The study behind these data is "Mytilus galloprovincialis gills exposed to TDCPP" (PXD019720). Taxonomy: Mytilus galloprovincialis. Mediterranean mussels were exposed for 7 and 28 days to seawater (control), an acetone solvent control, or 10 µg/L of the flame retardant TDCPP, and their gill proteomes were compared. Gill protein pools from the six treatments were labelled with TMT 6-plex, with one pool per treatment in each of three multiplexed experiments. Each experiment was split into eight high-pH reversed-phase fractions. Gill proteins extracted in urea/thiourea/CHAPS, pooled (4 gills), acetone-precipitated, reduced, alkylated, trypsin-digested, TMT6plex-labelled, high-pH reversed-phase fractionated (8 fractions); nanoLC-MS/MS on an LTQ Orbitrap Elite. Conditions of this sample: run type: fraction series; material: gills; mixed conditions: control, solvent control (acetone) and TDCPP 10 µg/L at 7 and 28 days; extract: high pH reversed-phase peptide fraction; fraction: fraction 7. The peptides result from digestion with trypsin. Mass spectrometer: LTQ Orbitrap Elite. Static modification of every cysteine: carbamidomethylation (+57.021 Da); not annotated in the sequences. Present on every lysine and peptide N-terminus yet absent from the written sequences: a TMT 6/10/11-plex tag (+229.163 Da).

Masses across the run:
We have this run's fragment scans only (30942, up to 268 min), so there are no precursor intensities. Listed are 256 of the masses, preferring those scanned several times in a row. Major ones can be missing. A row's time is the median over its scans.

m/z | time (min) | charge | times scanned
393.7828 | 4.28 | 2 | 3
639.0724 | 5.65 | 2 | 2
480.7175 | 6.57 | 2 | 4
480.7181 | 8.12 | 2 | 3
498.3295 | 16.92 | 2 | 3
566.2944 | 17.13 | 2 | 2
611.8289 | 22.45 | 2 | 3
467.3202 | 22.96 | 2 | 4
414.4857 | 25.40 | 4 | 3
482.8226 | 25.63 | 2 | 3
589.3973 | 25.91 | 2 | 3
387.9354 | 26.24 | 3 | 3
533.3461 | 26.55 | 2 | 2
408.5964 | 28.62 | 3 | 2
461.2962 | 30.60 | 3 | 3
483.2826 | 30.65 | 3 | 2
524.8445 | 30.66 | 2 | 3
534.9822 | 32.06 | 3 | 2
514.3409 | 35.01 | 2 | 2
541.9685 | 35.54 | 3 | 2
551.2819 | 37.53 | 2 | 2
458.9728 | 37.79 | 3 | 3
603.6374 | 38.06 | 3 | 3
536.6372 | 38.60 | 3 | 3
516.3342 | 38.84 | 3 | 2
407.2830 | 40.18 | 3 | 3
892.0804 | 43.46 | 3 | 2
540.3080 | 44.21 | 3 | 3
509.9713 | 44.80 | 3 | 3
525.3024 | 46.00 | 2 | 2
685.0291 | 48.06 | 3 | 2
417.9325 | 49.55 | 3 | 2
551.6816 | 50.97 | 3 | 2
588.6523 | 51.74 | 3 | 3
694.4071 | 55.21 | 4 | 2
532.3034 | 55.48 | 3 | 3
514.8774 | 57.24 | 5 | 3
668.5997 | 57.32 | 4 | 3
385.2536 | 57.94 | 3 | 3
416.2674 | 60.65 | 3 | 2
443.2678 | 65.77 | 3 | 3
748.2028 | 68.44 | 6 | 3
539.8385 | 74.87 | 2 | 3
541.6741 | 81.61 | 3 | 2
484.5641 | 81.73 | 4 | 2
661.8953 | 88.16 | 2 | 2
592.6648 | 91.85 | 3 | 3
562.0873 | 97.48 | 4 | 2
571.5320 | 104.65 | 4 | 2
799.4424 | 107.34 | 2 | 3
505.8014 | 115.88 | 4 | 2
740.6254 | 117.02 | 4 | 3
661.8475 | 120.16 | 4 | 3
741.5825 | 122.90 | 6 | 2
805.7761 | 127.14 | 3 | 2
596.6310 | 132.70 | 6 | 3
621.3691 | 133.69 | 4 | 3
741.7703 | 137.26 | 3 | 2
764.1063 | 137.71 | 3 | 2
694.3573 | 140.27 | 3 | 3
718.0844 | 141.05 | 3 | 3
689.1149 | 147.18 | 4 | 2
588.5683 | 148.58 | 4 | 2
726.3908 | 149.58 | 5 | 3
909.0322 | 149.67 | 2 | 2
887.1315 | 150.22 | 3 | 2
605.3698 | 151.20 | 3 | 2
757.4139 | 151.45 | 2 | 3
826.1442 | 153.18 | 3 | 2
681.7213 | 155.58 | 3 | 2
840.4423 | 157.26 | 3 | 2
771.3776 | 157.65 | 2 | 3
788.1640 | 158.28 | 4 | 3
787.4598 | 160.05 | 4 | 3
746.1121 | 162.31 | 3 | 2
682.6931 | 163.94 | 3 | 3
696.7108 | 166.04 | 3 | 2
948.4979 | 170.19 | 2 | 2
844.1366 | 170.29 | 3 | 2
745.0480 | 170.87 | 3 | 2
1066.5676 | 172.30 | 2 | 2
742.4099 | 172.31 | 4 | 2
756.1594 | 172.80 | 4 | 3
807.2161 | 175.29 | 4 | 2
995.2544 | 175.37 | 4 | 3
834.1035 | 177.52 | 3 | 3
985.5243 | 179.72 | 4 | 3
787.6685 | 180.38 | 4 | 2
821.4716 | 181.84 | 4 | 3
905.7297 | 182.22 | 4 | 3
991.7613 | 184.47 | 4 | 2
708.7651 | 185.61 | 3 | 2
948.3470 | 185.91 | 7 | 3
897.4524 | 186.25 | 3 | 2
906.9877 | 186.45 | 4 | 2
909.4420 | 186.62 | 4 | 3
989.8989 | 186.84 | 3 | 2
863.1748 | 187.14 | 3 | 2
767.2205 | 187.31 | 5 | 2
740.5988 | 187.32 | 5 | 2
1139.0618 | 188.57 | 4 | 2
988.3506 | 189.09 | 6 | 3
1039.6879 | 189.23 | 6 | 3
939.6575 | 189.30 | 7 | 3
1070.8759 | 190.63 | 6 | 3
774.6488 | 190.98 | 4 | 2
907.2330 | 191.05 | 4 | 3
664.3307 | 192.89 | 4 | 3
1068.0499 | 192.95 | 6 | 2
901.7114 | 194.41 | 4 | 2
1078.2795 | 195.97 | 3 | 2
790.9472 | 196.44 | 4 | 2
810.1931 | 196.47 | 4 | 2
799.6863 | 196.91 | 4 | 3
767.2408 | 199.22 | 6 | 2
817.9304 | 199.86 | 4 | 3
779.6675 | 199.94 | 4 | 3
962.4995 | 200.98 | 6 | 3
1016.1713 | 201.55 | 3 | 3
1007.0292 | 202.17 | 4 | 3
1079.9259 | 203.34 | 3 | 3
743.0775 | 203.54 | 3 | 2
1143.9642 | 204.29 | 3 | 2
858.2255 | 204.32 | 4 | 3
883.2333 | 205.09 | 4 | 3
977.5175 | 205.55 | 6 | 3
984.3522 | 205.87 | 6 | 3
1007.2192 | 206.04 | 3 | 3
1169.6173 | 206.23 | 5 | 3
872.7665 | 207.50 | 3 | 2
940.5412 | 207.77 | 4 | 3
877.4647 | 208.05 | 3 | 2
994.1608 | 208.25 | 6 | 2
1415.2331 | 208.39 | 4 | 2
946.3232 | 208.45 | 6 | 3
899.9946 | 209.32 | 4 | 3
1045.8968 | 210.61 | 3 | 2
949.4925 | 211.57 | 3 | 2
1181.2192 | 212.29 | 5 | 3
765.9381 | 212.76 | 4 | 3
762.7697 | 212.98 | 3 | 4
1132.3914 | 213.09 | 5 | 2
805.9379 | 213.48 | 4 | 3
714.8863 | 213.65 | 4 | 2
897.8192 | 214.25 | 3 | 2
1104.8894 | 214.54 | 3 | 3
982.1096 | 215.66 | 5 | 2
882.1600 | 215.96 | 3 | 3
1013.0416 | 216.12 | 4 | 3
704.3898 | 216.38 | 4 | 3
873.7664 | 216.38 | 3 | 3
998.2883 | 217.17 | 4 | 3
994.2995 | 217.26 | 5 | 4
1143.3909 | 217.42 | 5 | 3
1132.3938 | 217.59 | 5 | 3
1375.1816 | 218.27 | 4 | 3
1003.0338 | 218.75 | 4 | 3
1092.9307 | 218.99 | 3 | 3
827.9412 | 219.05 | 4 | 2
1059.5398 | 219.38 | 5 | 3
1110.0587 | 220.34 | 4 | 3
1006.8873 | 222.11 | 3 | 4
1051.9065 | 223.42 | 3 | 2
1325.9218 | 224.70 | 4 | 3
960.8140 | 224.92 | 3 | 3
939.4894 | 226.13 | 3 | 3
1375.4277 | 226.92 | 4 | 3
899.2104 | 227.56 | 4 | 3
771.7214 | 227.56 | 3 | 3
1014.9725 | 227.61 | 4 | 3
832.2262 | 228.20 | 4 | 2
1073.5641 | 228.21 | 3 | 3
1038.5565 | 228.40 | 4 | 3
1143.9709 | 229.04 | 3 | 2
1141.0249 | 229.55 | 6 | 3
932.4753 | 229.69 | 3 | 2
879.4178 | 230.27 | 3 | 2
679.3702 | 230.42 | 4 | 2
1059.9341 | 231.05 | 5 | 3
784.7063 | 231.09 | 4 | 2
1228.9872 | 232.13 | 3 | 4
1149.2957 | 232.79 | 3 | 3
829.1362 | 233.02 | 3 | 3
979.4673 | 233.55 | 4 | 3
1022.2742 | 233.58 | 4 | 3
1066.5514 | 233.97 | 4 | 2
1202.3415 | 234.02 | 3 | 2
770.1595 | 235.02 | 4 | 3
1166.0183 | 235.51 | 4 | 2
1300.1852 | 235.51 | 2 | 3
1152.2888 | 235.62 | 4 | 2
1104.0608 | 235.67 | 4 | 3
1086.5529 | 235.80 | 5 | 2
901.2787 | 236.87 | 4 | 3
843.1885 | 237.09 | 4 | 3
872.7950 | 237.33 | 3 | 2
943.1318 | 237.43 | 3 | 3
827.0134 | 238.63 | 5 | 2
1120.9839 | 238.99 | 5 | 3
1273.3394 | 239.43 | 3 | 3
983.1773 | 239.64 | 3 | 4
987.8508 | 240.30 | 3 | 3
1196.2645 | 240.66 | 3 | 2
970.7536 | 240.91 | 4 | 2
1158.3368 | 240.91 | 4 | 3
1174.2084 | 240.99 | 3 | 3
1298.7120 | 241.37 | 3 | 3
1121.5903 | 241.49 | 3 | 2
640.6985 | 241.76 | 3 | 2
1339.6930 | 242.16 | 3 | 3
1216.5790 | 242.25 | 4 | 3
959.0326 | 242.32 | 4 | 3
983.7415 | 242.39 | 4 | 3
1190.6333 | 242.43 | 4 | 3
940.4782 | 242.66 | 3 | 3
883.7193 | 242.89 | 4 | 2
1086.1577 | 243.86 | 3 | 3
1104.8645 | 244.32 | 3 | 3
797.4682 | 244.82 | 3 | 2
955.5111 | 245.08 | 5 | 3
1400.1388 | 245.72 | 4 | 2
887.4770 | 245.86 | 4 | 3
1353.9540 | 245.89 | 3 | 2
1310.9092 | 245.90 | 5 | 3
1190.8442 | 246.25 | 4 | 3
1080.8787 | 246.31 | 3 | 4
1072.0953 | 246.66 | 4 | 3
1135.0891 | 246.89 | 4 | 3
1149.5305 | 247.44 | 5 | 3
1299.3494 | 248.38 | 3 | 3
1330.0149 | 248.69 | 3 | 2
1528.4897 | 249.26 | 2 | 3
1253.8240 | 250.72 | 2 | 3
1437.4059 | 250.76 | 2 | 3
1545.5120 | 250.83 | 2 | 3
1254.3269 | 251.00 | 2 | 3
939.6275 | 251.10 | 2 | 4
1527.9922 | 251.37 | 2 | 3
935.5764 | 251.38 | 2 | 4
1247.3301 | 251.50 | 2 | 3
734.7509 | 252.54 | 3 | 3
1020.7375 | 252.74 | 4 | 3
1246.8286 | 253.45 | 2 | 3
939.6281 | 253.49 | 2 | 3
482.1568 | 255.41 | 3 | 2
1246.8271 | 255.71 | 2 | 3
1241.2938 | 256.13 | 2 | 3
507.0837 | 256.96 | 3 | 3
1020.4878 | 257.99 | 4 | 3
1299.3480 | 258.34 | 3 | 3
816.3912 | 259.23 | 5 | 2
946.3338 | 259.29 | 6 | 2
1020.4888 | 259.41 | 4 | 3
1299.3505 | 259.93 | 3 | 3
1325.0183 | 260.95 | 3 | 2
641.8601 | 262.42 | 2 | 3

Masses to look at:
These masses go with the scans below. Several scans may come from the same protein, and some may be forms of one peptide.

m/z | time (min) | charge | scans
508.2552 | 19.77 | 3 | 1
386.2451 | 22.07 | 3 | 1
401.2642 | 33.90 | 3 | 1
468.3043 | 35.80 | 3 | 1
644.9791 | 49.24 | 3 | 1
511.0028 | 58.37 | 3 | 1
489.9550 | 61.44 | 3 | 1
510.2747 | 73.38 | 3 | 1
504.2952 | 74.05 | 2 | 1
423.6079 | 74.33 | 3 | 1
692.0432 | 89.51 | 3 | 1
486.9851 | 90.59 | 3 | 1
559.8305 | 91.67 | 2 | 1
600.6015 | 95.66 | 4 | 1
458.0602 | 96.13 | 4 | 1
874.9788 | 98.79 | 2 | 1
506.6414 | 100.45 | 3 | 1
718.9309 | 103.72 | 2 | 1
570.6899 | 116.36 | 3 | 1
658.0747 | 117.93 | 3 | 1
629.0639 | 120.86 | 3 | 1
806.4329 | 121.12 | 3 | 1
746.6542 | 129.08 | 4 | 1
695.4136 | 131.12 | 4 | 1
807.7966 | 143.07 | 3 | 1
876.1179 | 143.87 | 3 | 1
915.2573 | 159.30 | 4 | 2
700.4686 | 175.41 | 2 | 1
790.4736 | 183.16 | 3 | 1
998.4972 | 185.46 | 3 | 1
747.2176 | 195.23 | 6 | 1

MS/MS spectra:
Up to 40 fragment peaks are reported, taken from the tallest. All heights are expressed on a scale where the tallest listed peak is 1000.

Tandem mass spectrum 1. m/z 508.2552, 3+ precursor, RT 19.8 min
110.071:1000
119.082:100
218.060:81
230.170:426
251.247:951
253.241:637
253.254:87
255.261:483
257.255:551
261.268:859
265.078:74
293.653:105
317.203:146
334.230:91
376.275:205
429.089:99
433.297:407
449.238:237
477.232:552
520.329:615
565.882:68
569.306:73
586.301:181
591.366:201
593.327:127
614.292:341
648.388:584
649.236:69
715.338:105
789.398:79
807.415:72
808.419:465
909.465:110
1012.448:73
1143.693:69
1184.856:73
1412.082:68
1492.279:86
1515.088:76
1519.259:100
Sequences that fit:
#1 SCHTCGASGK	very high, 99%
Protein: Uncharacterized protein (MGAL_10B032186, A0A8B6FS96)
Annotation:
y1: 376.275
y2: 433.297
y3: 520.329
y4: 591.366
y5: 648.388
y6: 808.419
y7: 909.465
b1: 317.203
b2: 477.232
b3: 614.292
b4: 715.338
a2: 449.238
a3: 586.301
int CG: 218.060
Imm-H: 110.071
intact tag: 230.170

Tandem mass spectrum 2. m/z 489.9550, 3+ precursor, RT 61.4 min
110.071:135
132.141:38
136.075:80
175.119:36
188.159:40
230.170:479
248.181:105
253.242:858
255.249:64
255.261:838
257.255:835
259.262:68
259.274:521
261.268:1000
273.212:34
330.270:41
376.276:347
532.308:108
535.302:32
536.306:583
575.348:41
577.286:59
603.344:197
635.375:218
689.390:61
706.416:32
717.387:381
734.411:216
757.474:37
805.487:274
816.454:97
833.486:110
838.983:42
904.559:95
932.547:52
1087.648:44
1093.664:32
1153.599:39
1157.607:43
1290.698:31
Sequences that fit:
#1 RYANVVCK	very high, 99%
Protein: Small ribosomal subunit protein uS13 (MGAL_10B015393, A0A8B6G0N3)
Annotation:
y1: 376.276
y2: 536.306
y3: 635.375
b4: 734.411
b5: 833.486
b6: 932.547
b2-NH3: 532.308
b3-NH3: 603.344
b4-NH3: 717.387
b5-NH3: 816.454
a4: 706.416
a5: 805.487
a6: 904.559
Imm-Y: 136.075
intact tag: 230.170

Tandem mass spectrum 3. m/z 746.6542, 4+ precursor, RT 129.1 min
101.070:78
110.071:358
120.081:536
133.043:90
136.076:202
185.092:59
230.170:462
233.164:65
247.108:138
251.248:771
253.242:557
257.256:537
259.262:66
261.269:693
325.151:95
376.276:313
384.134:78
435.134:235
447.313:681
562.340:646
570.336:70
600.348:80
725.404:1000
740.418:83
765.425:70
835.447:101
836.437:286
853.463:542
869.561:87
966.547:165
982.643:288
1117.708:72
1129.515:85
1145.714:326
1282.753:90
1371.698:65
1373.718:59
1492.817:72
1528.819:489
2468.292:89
Sequences that fit:
#1 KGPQLYHMDPSGTFIQYDAK	very high, 99%
Protein: Proteasome subunit alpha type (MGAL_10B062680, A0A8B6FI99)
Annotation:
y1: 376.276
y2: 447.313
y3: 562.340
y4: 725.404
y5: 853.463
y6: 966.547
b4: 869.561
b5: 982.643
b6: 1145.714
y5-H2O: 835.447
y5-NH3: 836.437
a6: 1117.708
int PS: 185.092
int HMD: 384.134
Imm-Q: 101.070
Imm-H: 110.071
Imm-F: 120.081
Imm-Y: 136.076
intact tag: 230.170

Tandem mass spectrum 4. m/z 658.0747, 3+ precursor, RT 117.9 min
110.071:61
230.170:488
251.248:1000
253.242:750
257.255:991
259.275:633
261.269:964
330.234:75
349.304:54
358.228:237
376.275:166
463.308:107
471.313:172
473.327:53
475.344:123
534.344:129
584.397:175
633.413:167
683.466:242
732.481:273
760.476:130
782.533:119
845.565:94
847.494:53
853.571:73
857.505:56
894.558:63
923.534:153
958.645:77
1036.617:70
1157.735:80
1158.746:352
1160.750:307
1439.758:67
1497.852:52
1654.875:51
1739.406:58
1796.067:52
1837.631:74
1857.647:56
Sequences that fit:
#1 SKYVLYGEVVK	high, 90%
Protein: Uncharacterized protein (MGAL_10B002767, A0A8B6EA18)
Annotation:
y1: 376.275
y2: 475.344
y5: 760.476
y6: 923.534
y7: 1036.617
b9: 1497.852
intact tag: 230.170

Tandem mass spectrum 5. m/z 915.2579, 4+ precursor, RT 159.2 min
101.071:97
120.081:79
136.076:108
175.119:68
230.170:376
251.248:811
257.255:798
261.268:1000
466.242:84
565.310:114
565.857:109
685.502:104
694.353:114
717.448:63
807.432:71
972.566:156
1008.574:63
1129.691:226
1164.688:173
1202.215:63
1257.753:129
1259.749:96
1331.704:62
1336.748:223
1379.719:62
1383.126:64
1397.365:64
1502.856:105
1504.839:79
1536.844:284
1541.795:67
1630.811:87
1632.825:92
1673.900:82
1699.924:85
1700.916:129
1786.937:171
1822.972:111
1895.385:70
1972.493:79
Sequences that fit:
#1 IKNVTDQSTGQQLSYSLGDKLEVFGSR	very high, 99%
Protein: Leukotriene A(4) hydrolase (MGAL_10B066083, A0A8B6EJU1)
Annotation:
y1: 175.119
y4: 466.242
y5: 565.310
y6: 694.353
y7: 807.432
y8: 1164.688
y10: 1336.748
y12: 1536.844
y13: 1699.924
y14: 1786.937
b6: 1129.691
b7: 1257.753
b10: 1502.856
Imm-Q: 101.071
Imm-F: 120.081
Imm-Y: 136.076
intact tag: 230.170
y13 M+1: 1700.916

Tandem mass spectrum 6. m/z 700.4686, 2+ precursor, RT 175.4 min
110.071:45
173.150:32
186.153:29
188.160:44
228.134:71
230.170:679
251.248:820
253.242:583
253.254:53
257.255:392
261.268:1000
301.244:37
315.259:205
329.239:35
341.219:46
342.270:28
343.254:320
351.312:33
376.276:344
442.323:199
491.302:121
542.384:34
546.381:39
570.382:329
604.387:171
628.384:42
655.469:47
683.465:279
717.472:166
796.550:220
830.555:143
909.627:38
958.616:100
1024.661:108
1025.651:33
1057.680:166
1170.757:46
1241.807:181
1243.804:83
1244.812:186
Sequences that fit:
#1 IVQLLIDK	very low, 25%
#2 IVQLLLDK	very low, 25%
#3 IVQILLDK	very low, 25%
#4 LVQLLIDK	very low, 25%
Protein: Novel STAND NTPase 3 domain-containing protein (MGAL_10B084819, A0A8B6H8Z0)
Annotation for the leading candidate:
y1: 376.276
y2: 491.302
y3: 604.387
y4: 717.472
y5: 830.555
y6: 958.616
y7: 1057.680
b1: 343.254
b2: 442.323
b3: 570.382
b4: 683.465
b5: 796.550
b6: 909.627
b7: 1024.661
a1: 315.259
a3: 542.384
a4: 655.469
int VQL: 341.219
intact tag: 230.170

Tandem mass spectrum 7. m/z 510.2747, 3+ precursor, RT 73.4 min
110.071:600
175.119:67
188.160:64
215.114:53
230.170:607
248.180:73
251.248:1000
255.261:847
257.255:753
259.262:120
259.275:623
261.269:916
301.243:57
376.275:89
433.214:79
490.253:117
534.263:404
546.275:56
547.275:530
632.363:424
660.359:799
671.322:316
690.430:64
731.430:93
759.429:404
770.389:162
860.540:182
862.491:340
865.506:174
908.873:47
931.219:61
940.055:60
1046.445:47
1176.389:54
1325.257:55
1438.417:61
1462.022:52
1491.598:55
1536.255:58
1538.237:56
Sequences that fit:
#1 MEGLVVHTNSGR	very high, 99%
Protein: Dynein heavy chain, axonemal (MGAL_10B085379, A0A8B6GIW3)
Annotation:
y1: 175.119
y4: 433.214
y5: 534.263
y6: 671.322
y7: 770.389
b2: 490.253
b3: 547.275
b4: 660.359
b5: 759.429
y2-NH3: 215.114
a4: 632.363
a5: 731.430
Imm-H: 110.071
intact tag: 230.170

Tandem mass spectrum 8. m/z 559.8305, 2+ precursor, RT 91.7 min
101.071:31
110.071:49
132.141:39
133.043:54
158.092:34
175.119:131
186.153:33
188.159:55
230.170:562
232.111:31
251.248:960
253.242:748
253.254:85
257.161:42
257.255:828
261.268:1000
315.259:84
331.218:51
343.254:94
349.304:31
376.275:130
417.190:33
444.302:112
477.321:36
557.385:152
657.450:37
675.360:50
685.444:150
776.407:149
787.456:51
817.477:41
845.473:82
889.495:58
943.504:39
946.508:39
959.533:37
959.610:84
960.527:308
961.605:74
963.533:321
Sequences that fit:
#1 LTLQCVR	very high, 99%
Protein: Dynein heavy chain, axonemal (MGAL_10B085379, A0A8B6GIW3)
Annotation:
y1: 175.119
y5: 675.360
y6: 776.407
b1: 343.254
b2: 444.302
b3: 557.385
b4: 685.444
b5: 845.473
y1-NH3: 158.092
y2-NH3: 257.161
y3-NH3: 417.190
a1: 315.259
a4: 657.450
a5: 817.477
Imm-Q: 101.071
Imm-C(cam): 133.043
intact tag: 230.170

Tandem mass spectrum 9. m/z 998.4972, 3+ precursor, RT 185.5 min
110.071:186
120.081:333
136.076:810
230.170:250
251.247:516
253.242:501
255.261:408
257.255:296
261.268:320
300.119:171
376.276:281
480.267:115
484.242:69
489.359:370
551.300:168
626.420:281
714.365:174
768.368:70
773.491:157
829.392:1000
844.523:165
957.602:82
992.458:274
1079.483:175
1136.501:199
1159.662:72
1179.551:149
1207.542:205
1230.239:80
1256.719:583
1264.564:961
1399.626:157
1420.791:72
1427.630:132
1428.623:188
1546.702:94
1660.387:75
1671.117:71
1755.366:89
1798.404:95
Sequences that fit:
#1 YSAYDYSGAGYFYPSDLAFHIK	very high, 99%
Protein: EF-hand domain-containing protein (MGAL_10B022822, A0A8B6HUJ9)
Annotation:
y1: 376.276
y2: 489.359
y3: 626.420
y4: 773.491
y5: 844.523
y6: 957.602
y8: 1159.662
y9: 1256.719
b2: 480.267
b3: 551.300
b4: 714.365
b5: 829.392
b6: 992.458
b7: 1079.483
b8: 1136.501
b9: 1207.542
b10: 1264.564
b11: 1427.630
a9: 1179.551
a11: 1399.626
int PSD: 300.119
int PSDLA: 484.242
Imm-H: 110.071
Imm-F: 120.081
Imm-Y: 136.076
intact tag: 230.170
b11 M+1: 1428.623

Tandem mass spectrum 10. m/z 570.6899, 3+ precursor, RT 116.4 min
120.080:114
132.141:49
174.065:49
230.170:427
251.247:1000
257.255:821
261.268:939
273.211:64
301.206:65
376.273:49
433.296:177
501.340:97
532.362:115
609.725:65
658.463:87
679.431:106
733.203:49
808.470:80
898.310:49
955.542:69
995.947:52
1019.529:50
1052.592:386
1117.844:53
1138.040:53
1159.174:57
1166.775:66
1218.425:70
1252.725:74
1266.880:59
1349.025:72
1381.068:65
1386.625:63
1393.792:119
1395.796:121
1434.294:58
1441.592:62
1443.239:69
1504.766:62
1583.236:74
Sequences that fit:
#1 AKPFEFVGK	very high, 99%
Protein: Catalase (MGAL_10B010952, A0A8B6BJ32)
Annotation:
y1: 376.273
y2: 433.296
y3: 532.362
y4: 679.431
y5: 808.470
y6: 955.542
y7: 1052.592
b1: 301.206
b2: 658.463
a1: 273.211
Imm-F: 120.080
intact tag: 230.170

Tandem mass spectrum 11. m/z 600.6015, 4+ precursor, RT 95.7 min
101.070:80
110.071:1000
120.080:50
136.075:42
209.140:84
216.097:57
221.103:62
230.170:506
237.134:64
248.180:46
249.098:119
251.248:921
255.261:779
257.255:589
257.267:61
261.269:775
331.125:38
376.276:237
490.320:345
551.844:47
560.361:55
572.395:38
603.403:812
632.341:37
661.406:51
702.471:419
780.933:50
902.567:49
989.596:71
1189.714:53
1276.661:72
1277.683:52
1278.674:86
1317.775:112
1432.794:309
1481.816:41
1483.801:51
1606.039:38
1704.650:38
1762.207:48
Sequences that fit:
#1 KLSDSLSQDQHVINK	very high, 99%
Protein: ODAD1 central coiled coil region domain-containing protein (MGAL_10B011298, A0A8B6CX54)
Annotation:
y1: 376.276
y2: 490.320
y3: 603.403
y4: 702.471
b4: 902.567
b5: 989.596
b6^2: 551.844
b7: 1189.714
b8: 1317.775
b9: 1432.794
b10^2: 780.933
int HV-CO: 209.140
int SQ: 216.097
int HV: 237.134
int SQD: 331.125
Imm-Q: 101.070
Imm-H: 110.071
intact tag: 230.170

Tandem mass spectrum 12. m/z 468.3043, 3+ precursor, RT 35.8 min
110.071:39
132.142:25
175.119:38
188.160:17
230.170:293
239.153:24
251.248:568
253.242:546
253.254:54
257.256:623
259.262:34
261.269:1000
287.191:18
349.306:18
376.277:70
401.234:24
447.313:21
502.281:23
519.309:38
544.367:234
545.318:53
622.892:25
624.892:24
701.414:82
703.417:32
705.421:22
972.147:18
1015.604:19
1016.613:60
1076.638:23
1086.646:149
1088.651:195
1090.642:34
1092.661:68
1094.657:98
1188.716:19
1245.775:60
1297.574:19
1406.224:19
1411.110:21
Sequences that fit:
#1 GNTKPAK	high, 90%
Protein: VWFA domain-containing protein (MGAL_10B013257, A0A8B6GUU2)
Annotation:
y1: 376.277
y2: 447.313
y3: 544.367
b1: 287.191
b2: 401.234
b3: 502.281
intact tag: 230.170

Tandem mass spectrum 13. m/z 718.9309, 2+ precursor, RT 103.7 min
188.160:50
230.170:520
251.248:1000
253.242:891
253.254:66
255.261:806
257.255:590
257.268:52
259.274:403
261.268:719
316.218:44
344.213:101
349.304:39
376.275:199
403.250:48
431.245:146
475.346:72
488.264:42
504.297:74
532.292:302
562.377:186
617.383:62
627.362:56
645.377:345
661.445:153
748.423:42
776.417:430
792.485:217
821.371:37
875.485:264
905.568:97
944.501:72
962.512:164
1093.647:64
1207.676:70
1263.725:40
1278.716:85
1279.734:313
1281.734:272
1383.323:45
Sequences that fit:
#1 NSTIMVSVK	very high, 99%
Protein: ODAD1 central coiled coil region domain-containing protein (MGAL_10B011298, A0A8B6CX54)
Annotation:
y1: 376.275
y2: 475.346
y3: 562.377
y4: 661.445
y5: 792.485
y6: 905.568
y8: 1093.647
b1: 344.213
b2: 431.245
b3: 532.292
b4: 645.377
b5: 776.417
b6: 875.485
b7: 962.512
b4-H2O: 627.362
b7-H2O: 944.501
a1: 316.218
a2: 403.250
a3: 504.297
a4: 617.383
a5: 748.423
intact tag: 230.170

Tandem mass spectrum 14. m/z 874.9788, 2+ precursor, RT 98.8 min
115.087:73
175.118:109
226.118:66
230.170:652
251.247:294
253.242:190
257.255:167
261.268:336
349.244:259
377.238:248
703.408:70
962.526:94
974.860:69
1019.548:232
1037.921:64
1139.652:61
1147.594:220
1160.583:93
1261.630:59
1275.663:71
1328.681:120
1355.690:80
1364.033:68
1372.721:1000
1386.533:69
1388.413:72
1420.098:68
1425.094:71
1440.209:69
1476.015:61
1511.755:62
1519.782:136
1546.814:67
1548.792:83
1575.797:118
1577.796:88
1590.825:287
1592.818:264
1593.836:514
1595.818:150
Sequences that fit:
#1 FPQQGSTANTVTIR	very high, 99%
Protein: K Homology domain-containing protein (MGAL_10B007732, A0A8B6CAW3)
Annotation:
y1: 175.118
y6: 703.408
y9: 962.526
y10: 1019.548
y11: 1147.594
y12: 1275.663
y13: 1372.721
b1: 377.238
b9: 1160.583
b10: 1261.630
y13-NH3: 1355.690
a1: 349.244
intact tag: 230.170

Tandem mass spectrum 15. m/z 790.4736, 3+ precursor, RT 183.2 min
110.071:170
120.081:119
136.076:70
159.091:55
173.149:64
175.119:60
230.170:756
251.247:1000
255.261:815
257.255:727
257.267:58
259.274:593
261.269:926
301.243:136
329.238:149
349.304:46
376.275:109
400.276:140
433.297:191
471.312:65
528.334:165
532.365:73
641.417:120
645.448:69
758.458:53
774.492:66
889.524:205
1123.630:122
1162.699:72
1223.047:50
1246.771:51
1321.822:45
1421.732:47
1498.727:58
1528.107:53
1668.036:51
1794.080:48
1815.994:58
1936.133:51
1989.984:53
Sequences that fit:
#1 VAAGIFTYAKDELVGK	very high, 99%
Protein: BRO1 domain-containing protein (MGAL_10B054977, A0A8B6FYY2)
Annotation:
y1: 376.275
y2: 433.297
y3: 532.365
y4: 645.448
y5: 774.492
y7: 1246.771
b1: 329.238
b2: 400.276
b3: 471.312
b4: 528.334
b5: 641.417
b7: 889.524
b9: 1123.630
a1: 301.243
Imm-F: 120.081
Imm-Y: 136.076
intact tag: 230.170

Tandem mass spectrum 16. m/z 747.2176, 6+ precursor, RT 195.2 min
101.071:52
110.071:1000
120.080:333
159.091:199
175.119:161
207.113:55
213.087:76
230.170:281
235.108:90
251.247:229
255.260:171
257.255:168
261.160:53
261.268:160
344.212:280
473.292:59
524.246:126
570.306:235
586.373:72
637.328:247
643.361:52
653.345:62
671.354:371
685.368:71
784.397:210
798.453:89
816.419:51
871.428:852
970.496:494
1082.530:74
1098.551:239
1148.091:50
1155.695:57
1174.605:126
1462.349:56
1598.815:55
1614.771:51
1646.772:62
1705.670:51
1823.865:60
Sequences that fit:
#1 NPETHLKDPDMFWDFITLRPETTHQVSFLFSDR	high, 90%
Protein: Catalase (MGAL_10B010952, A0A8B6BJ32)
Annotation:
y1: 175.119
y4: 524.246
y5: 637.328
y6: 784.397
y7: 871.428
y8: 970.496
y9: 1098.551
b1: 344.212
b3: 570.306
b4: 671.354
y14-NH3: 1646.772
b4-H2O: 653.345
a4: 643.361
int SF-CO: 207.113
int DP: 213.087
int SF: 235.108
int FI: 261.160
int KD: 473.292
int LKD: 586.373
int KDPD: 685.368
Imm-Q: 101.071
Imm-H: 110.071
Imm-F: 120.080
Imm-W: 159.091
intact tag: 230.170

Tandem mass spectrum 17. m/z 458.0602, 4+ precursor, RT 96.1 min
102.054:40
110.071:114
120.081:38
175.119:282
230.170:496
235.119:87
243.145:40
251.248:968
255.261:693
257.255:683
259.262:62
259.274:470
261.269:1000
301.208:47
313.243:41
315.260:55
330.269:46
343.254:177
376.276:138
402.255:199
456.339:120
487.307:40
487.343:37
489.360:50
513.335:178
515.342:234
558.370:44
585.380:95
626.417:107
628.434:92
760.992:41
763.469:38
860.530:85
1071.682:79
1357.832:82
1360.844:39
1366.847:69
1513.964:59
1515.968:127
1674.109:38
Sequences that fit:
#1 LIEKEIIKR	high, 85%
Protein: long-chain-fatty-acid--CoA ligase (MGAL_10B058556, A0A8B6EWM2)
Annotation:
y1: 175.119
b1: 343.254
b2: 456.339
b3: 585.380
b5: 1071.682
y3-NH3: 628.434
a1: 315.260
Imm-E: 102.054
intact tag: 230.170

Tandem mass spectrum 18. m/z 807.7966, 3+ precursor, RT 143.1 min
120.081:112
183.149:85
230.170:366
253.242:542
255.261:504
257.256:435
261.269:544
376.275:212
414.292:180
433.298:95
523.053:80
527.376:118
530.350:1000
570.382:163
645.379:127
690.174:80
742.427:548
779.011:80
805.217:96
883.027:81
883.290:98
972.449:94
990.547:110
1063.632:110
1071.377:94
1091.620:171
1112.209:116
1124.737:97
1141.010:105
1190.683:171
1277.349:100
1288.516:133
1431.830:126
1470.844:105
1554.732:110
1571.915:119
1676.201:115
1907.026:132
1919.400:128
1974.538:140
Sequences that fit:
#1 DKFNQVQITFPDPGK	very high, 99%
Protein: K Homology domain-containing protein (MGAL_10B007732, A0A8B6CAW3)
Annotation:
y1: 376.275
y2: 433.298
y3: 530.350
y4: 645.379
y5: 742.427
y7: 990.547
b5: 1091.620
b6: 1190.683
b8: 1431.830
a5: 1063.632
Imm-F: 120.081
intact tag: 230.170

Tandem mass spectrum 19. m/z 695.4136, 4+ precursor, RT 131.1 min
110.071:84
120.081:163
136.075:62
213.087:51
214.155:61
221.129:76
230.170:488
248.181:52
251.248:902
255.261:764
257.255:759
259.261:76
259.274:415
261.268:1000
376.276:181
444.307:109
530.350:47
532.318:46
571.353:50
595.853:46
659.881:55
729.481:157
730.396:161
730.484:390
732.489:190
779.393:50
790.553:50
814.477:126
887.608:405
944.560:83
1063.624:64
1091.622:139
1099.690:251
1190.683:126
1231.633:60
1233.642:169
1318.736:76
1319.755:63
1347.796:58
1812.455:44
Compared with scan 18, the neutral mass is about 357.26 Da heavier. Recurring here: that scan's b5, b6 and y1. Shifted by that mass: scan 18's y2 to 790.553 (y3 here), y3 to 887.608 (y4 here), y5 to 1099.690 (y6 here), y7 to 1347.796 (y8 here).
Sequences that fit:
#1 DKFNQVQITFPDPGKK	very high, 99%
Protein: K Homology domain-containing protein (MGAL_10B007732, A0A8B6CAW3)
Annotation:
y1: 376.276
y3: 790.553
y4: 887.608
y4^2: 444.307
y6: 1099.690
y8: 1347.796
b5: 1091.622
b6: 1190.683
b6^2: 595.853
b7: 1318.736
b7^2: 659.881
a5: 1063.624
Imm-F: 120.081
intact tag: 230.170

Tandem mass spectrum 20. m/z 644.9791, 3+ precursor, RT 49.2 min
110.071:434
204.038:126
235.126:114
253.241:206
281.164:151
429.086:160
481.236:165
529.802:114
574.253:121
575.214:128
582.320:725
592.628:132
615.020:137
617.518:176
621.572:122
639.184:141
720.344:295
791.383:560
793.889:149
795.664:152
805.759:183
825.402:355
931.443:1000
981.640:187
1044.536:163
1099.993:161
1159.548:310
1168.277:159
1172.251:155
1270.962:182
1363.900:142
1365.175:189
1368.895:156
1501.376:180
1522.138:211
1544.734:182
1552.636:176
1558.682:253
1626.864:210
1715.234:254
Sequences that fit:
#1 SQHQDLGM[Oxidation]AGSCLQR	high, 90%
Protein: Collagen, type IV, alpha (MGAL_10B042321, A0A8B6CLB1)
Annotation:
y6: 720.344
y7: 791.383
b3: 582.320
b5: 825.402
y9-CH4SO: 931.443
y11-CH4SO: 1159.548
Imm-H: 110.071

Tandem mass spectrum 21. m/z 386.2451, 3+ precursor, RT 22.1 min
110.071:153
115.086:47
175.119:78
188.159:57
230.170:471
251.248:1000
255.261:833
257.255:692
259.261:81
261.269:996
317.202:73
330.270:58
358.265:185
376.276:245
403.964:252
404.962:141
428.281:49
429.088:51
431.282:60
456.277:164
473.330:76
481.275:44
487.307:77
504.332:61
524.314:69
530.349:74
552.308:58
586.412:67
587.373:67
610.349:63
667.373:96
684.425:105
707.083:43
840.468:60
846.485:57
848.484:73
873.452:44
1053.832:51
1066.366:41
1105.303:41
Sequences that fit:
#1 SRPGGPK	high, 90%
Protein: Peptidase S54 rhomboid domain-containing protein (MGAL_10B039153, A0A8B6CLZ0)
Annotation:
y1: 376.276
y2: 473.330
y3: 530.349
y4: 587.373
y5: 684.425
b1: 317.202
y1-H2O: 358.265
b2-NH3: 456.277
b4-NH3: 610.349
b5-NH3: 667.373
intact tag: 230.170

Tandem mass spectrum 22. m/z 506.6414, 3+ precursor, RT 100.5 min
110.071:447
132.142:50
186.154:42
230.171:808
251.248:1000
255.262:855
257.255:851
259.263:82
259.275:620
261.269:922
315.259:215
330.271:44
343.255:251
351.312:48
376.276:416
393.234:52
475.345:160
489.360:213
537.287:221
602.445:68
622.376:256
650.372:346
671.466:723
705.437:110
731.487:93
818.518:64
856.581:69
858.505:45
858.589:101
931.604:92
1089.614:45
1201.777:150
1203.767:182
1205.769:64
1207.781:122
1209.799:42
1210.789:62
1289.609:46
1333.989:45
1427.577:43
Sequences that fit:
#1 YSGIHEILK	very high, 99%
Protein: K Homology domain-containing protein (MGAL_10B007732, A0A8B6CAW3)
Annotation:
y1: 376.276
y2: 489.360
y3: 602.445
y4: 731.487
b1: 393.234
b3: 537.287
b4: 650.372
a4: 622.376
Imm-H: 110.071
intact tag: 230.171

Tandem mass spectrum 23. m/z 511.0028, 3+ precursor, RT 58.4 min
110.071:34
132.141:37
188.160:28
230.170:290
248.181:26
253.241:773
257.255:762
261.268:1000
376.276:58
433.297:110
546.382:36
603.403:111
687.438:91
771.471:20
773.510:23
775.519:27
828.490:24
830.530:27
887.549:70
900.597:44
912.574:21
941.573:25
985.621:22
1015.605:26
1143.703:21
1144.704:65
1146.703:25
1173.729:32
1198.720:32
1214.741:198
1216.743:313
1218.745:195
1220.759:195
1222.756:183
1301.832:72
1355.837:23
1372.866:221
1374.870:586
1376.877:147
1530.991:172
Sequences that fit:
#1 GKNVANLK	high, 90%
Protein: Death domain-containing protein (MGAL_10B079797, A0A8B6CA17)
Annotation:
y1: 376.276
y3: 603.403
y5: 773.510
y6: 887.549
precursor: 1530.991
intact tag: 230.170

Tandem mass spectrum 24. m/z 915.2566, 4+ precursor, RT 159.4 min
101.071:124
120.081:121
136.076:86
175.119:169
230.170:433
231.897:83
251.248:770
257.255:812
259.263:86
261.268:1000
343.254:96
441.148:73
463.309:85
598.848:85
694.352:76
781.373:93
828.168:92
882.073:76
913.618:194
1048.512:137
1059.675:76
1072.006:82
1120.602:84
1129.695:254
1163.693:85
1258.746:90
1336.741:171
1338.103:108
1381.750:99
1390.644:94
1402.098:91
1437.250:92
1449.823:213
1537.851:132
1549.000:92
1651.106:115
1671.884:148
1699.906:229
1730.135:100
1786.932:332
Same precursor as scan 5 and at about the same time. Shared peaks include scan 5's b6, y1, y6, y10, y13 and y14.
Sequences that fit:
#1 IKNVTDQSTGQQLSYSLGDKLEVFGSR	high, 90%
Protein: Leukotriene A(4) hydrolase (MGAL_10B066083, A0A8B6EJU1)
Annotation:
y1: 175.119
y6: 694.352
y10: 1336.741
y11: 1449.823
y13: 1699.906
y14: 1786.932
b1: 343.254
b4: 913.618
b6: 1129.695
Imm-Q: 101.071
Imm-F: 120.081
Imm-Y: 136.076
intact tag: 230.170

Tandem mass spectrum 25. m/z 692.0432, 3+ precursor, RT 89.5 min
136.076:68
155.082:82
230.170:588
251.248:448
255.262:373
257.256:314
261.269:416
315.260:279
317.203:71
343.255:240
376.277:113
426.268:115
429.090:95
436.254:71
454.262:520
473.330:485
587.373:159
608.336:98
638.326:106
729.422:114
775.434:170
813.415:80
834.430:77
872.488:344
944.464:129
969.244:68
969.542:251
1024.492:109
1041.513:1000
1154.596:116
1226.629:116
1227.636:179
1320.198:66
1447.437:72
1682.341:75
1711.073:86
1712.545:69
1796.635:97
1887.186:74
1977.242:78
Sequences that fit:
#1 SHPGPEISAPPGMNPK	very high, 99%
Protein: Afadin (MGAL_10B075849, A0A8B6HJJ4)
Annotation:
y1: 376.277
y2: 473.330
y3: 587.373
y5: 775.434
y6: 872.488
y7: 969.542
b1: 317.203
b2: 454.262
b4: 608.336
b6: 834.430
b2-H2O: 436.254
a2: 426.268
intact tag: 230.170

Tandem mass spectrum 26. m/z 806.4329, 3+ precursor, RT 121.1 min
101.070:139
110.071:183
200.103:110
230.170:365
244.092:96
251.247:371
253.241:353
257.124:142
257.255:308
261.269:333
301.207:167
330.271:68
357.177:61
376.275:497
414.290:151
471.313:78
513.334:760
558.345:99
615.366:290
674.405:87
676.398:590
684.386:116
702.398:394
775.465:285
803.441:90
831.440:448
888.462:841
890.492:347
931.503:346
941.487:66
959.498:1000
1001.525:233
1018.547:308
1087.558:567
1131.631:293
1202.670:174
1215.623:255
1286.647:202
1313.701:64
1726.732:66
Sequences that fit:
#1 AIGSGSEGAQQALQDVYHK	very high, 99%
Protein: Proteasome subunit alpha type (MGAL_10B062680, A0A8B6FI99)
Annotation:
y1: 376.275
y2: 513.334
y3: 676.398
y4: 775.465
y5: 890.492
y6: 1018.547
y7: 1131.631
y8: 1202.670
b1: 301.207
b2: 414.290
b3: 471.313
b4: 558.345
b5: 615.366
b6: 702.398
b7: 831.440
b8: 888.462
b9: 959.498
b10: 1087.558
b11: 1215.623
b12: 1286.647
y6-NH3: 1001.525
y9-NH3: 1313.701
b6-H2O: 684.386
b9-H2O: 941.487
a6: 674.405
a7: 803.441
a9: 931.503
int AQ: 200.103
int QD: 244.092
int QQ: 257.124
int LQD: 357.177
Imm-Q: 101.070
Imm-H: 110.071
intact tag: 230.170

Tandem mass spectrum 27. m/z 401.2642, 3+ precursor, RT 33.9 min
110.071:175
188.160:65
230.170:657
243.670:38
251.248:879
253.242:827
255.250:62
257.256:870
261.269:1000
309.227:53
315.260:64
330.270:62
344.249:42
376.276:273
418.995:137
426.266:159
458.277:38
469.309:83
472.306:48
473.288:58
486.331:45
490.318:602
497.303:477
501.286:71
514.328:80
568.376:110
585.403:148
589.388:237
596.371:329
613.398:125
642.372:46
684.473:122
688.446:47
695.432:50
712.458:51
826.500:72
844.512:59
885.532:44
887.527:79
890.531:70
Sequences that fit:
#1 RGAVVNK	very high, 98%
Protein: K Homology domain-containing protein (MGAL_10B007732, A0A8B6CAW3)
Annotation:
y1: 376.276
y2: 490.318
y3: 589.388
y4: 688.446
b3: 514.328
b4: 613.398
b5: 712.458
b6: 826.500
y2-H2O: 472.306
y2-NH3: 473.288
b2-NH3: 426.266
b3-NH3: 497.303
b4-NH3: 596.371
b5-NH3: 695.432
a3: 486.331
a4: 585.403
a5: 684.473
intact tag: 230.170

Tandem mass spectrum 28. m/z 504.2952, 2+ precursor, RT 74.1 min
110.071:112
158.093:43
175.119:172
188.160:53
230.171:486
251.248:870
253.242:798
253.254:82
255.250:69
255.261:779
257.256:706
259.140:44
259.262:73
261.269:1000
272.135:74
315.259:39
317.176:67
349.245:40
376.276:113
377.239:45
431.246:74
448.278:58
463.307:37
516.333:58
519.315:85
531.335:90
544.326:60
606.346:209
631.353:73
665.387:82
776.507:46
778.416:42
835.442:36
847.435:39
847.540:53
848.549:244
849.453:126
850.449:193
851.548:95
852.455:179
Sequences that fit:
#1 FAASINR	high, 90%
Protein: Dynein heavy chain, axonemal (MGAL_10B085379, A0A8B6GIW3)
Annotation:
y1: 175.119
y6: 631.353
b1: 377.239
b2: 448.278
b3: 519.315
b4: 606.346
y1-NH3: 158.093
y2-NH3: 272.135
a1: 349.245
intact tag: 230.171

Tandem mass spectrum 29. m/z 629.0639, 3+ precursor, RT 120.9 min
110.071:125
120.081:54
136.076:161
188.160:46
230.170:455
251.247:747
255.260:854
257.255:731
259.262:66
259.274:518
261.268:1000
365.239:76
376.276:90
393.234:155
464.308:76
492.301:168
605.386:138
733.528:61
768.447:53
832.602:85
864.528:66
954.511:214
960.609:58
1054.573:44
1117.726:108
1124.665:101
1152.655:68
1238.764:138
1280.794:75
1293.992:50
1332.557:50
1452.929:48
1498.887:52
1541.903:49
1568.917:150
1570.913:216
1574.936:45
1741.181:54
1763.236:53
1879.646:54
Sequences that fit:
#1 YVLYGEVVKK	very high, 99%
Protein: Uncharacterized protein (MGAL_10B002767, A0A8B6EA18)
Annotation:
y1: 376.276
y2: 733.528
y3: 832.602
y6: 1117.726
y7: 1280.794
b1: 393.234
b2: 492.301
b3: 605.386
b4: 768.447
b6: 954.511
b8: 1152.655
a1: 365.239
a2: 464.308
Imm-Y: 136.076
intact tag: 230.170

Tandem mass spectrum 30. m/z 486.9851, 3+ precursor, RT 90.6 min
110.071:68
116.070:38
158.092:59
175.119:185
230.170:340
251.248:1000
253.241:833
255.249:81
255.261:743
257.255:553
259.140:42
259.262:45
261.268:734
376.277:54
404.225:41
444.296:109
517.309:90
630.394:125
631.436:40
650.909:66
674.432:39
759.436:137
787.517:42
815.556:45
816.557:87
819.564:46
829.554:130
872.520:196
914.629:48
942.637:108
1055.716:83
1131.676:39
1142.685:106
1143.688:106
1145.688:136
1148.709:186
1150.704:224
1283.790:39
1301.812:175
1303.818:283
Sequences that fit:
#1 KIEILQTR	very high, 99%
Protein: ODAD1 central coiled coil region domain-containing protein (MGAL_10B011298, A0A8B6CX54)
Annotation:
y1: 175.119
y3: 404.225
y4: 517.309
y5: 630.394
y6: 759.436
y7: 872.520
b3: 829.554
b4: 942.637
b5: 1055.716
y1-NH3: 158.092
y2-NH3: 259.140
intact tag: 230.170

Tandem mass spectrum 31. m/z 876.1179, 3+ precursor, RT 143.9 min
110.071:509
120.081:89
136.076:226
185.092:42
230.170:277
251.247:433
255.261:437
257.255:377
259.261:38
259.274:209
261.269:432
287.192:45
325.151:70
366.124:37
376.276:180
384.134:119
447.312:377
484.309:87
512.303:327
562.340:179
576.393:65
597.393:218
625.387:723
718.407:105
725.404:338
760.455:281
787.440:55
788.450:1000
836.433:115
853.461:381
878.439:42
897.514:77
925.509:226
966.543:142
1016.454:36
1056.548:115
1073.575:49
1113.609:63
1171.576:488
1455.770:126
Compared with scan 3, this peptide measures about 357.26 Da lighter. The peaks in common include scan 3's y1, y2, y3, y4, y5 and y6. Shifted by that mass: scan 3's b4 to 512.303 (b3 here), b5 to 625.387 (b4 here), b6 to 788.450 (b5 here).
Sequences that fit:
#1 GPQLYHMDPSGTFIQYDAK	very high, 99%
Protein: Proteasome subunit alpha type (MGAL_10B062680, A0A8B6FI99)
Annotation:
y1: 376.276
y2: 447.312
y3: 562.340
y4: 725.404
y5: 853.461
y6: 966.543
y7: 1113.609
y11: 1455.770
b1: 287.192
b3: 512.303
b4: 625.387
b5: 788.450
b6: 925.509
b7: 1056.548
b8: 1171.576
y5-NH3: 836.433
b14-H2O^2: 878.439
a3: 484.309
a4: 597.393
a5: 760.455
a6: 897.514
int PS: 185.092
int HMD: 384.134
Imm-H: 110.071
Imm-F: 120.081
Imm-Y: 136.076
intact tag: 230.170

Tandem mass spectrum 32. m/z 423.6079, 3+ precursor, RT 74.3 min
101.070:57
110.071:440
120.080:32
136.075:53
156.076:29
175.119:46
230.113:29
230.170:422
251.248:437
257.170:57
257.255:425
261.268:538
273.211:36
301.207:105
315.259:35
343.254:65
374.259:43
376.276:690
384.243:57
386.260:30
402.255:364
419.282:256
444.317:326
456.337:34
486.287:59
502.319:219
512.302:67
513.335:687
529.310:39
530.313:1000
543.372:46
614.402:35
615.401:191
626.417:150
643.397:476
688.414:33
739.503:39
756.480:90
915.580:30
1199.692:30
Sequences that fit:
#1 ATQLLHK	very high, 99%
Protein: Nicalin (MGAL_10B066072, A0A8B6BPE2)
Annotation:
y1: 376.276
y2: 513.335
y2^2: 257.170
y3: 626.417
y4: 739.503
b1: 301.207
b2: 402.255
b3: 530.313
b4: 643.397
b5: 756.480
b2-H2O: 384.243
b3-H2O: 512.302
a1: 273.211
a2: 374.259
a3: 502.319
a4: 615.401
int TQ: 230.113
Imm-Q: 101.070
Imm-H: 110.071
intact tag: 230.170

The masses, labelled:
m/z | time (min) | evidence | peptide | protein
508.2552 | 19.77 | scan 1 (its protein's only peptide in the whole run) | SCHTCGASGK | Uncharacterized protein (A0A8B6FS96) (rests on one peptide)
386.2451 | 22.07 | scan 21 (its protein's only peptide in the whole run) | SRPGGPK | Peptidase S54 rhomboid domain-containing protein (A0A8B6CLZ0) (rests on one peptide)
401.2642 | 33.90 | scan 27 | RGAVVNK | K Homology domain-containing protein (A0A8B6CAW3)
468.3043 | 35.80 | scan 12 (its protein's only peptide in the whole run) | GNTKPAK | VWFA domain-containing protein (A0A8B6GUU2) (rests on one peptide)
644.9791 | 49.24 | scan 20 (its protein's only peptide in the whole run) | SQHQDLGM[Oxidation]AGSCLQR | Collagen, type IV, alpha (A0A8B6CLB1) (rests on one peptide)
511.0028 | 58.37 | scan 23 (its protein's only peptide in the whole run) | GKNVANLK | Death domain-containing protein (A0A8B6CA17) (rests on one peptide)
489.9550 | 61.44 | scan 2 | RYANVVCK | Small ribosomal subunit protein uS13 (A0A8B6G0N3)
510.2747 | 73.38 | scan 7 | MEGLVVHTNSGR | Dynein heavy chain, axonemal (A0A8B6GIW3)
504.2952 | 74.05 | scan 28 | FAASINR | Dynein heavy chain, axonemal (A0A8B6GIW3)
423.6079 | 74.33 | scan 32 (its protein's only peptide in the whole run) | ATQLLHK | Nicalin (A0A8B6BPE2) (rests on one peptide)
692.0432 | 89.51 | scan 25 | SHPGPEISAPPGMNPK | Afadin (A0A8B6HJJ4)
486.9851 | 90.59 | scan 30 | KIEILQTR | ODAD1 central coiled coil region domain-containing protein (A0A8B6CX54)
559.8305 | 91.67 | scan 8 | LTLQCVR | Dynein heavy chain, axonemal (A0A8B6GIW3)
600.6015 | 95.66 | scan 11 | KLSDSLSQDQHVINK | ODAD1 central coiled coil region domain-containing protein (A0A8B6CX54)
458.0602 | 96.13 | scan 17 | LIEKEIIKR | long-chain-fatty-acid--CoA ligase (A0A8B6EWM2)
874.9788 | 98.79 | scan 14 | FPQQGSTANTVTIR | K Homology domain-containing protein (A0A8B6CAW3)
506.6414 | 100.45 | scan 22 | YSGIHEILK | K Homology domain-containing protein (A0A8B6CAW3)
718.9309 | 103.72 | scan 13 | NSTIMVSVK | ODAD1 central coiled coil region domain-containing protein (A0A8B6CX54)
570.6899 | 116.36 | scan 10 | AKPFEFVGK | Catalase (A0A8B6BJ32)
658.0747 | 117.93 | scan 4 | SKYVLYGEVVK | Uncharacterized protein (A0A8B6EA18)
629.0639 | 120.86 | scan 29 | YVLYGEVVKK | Uncharacterized protein (A0A8B6EA18)
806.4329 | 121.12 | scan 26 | AIGSGSEGAQQALQDVYHK | Proteasome subunit alpha type (A0A8B6FI99)
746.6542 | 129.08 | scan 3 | KGPQLYHMDPSGTFIQYDAK | Proteasome subunit alpha type (A0A8B6FI99)
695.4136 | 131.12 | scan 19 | DKFNQVQITFPDPGKK | K Homology domain-containing protein (A0A8B6CAW3)
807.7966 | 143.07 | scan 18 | DKFNQVQITFPDPGK | K Homology domain-containing protein (A0A8B6CAW3)
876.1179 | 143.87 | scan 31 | GPQLYHMDPSGTFIQYDAK | Proteasome subunit alpha type (A0A8B6FI99)
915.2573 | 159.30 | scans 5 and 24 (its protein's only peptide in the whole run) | IKNVTDQSTGQQLSYSLGDKLEVFGSR | Leukotriene A(4) hydrolase (A0A8B6EJU1) (rests on one peptide)
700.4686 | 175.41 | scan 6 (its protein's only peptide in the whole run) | IVQLLIDK (I or L uncertain) | Novel STAND NTPase 3 domain-containing protein (A0A8B6H8Z0) (rests on one peptide)
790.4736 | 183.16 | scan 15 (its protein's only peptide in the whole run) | VAAGIFTYAKDELVGK | BRO1 domain-containing protein (A0A8B6FYY2) (rests on one peptide)
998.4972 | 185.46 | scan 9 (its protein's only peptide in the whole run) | YSAYDYSGAGYFYPSDLAFHIK | EF-hand domain-containing protein (A0A8B6HUJ9) (rests on one peptide)
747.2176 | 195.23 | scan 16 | NPETHLKDPDMFWDFITLRPETTHQVSFLFSDR | Catalase (A0A8B6BJ32)

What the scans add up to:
- Scans 3, 26 and 31: 3 peptides of Proteasome subunit alpha type (MGAL_10B062680, A0A8B6FI99). These scans cover residues 149-187 of its 241 residues.
- Scans 4 and 29: 2 peptides of Uncharacterized protein (MGAL_10B002767, A0A8B6EA18). These scans cover residues 44-55 of its 260 residues.
- Scans 7, 8 and 28: 3 peptides of Dynein heavy chain, axonemal (MGAL_10B085379, A0A8B6GIW3). These scans cover residues 132-138, 809-820 and 884-890 of its 1549 residues.
- Scans 10 and 16: 2 peptides of Catalase (MGAL_10B010952, A0A8B6BJ32). These scans cover residues 93-101 and 167-199 of its 511 residues.
- Scans 11, 13 and 30: 3 peptides of ODAD1 central coiled coil region domain-containing protein (MGAL_10B011298, A0A8B6CX54). These scans cover residues 62-76, 124-131 and 403-411 of its 566 residues.
- Scans 14, 18, 19, 22 and 27: 5 peptides of K Homology domain-containing protein (MGAL_10B007732, A0A8B6CAW3). These scans cover residues 305-313, 525-540, 680-693 and 1069-1075 of its 1268 residues.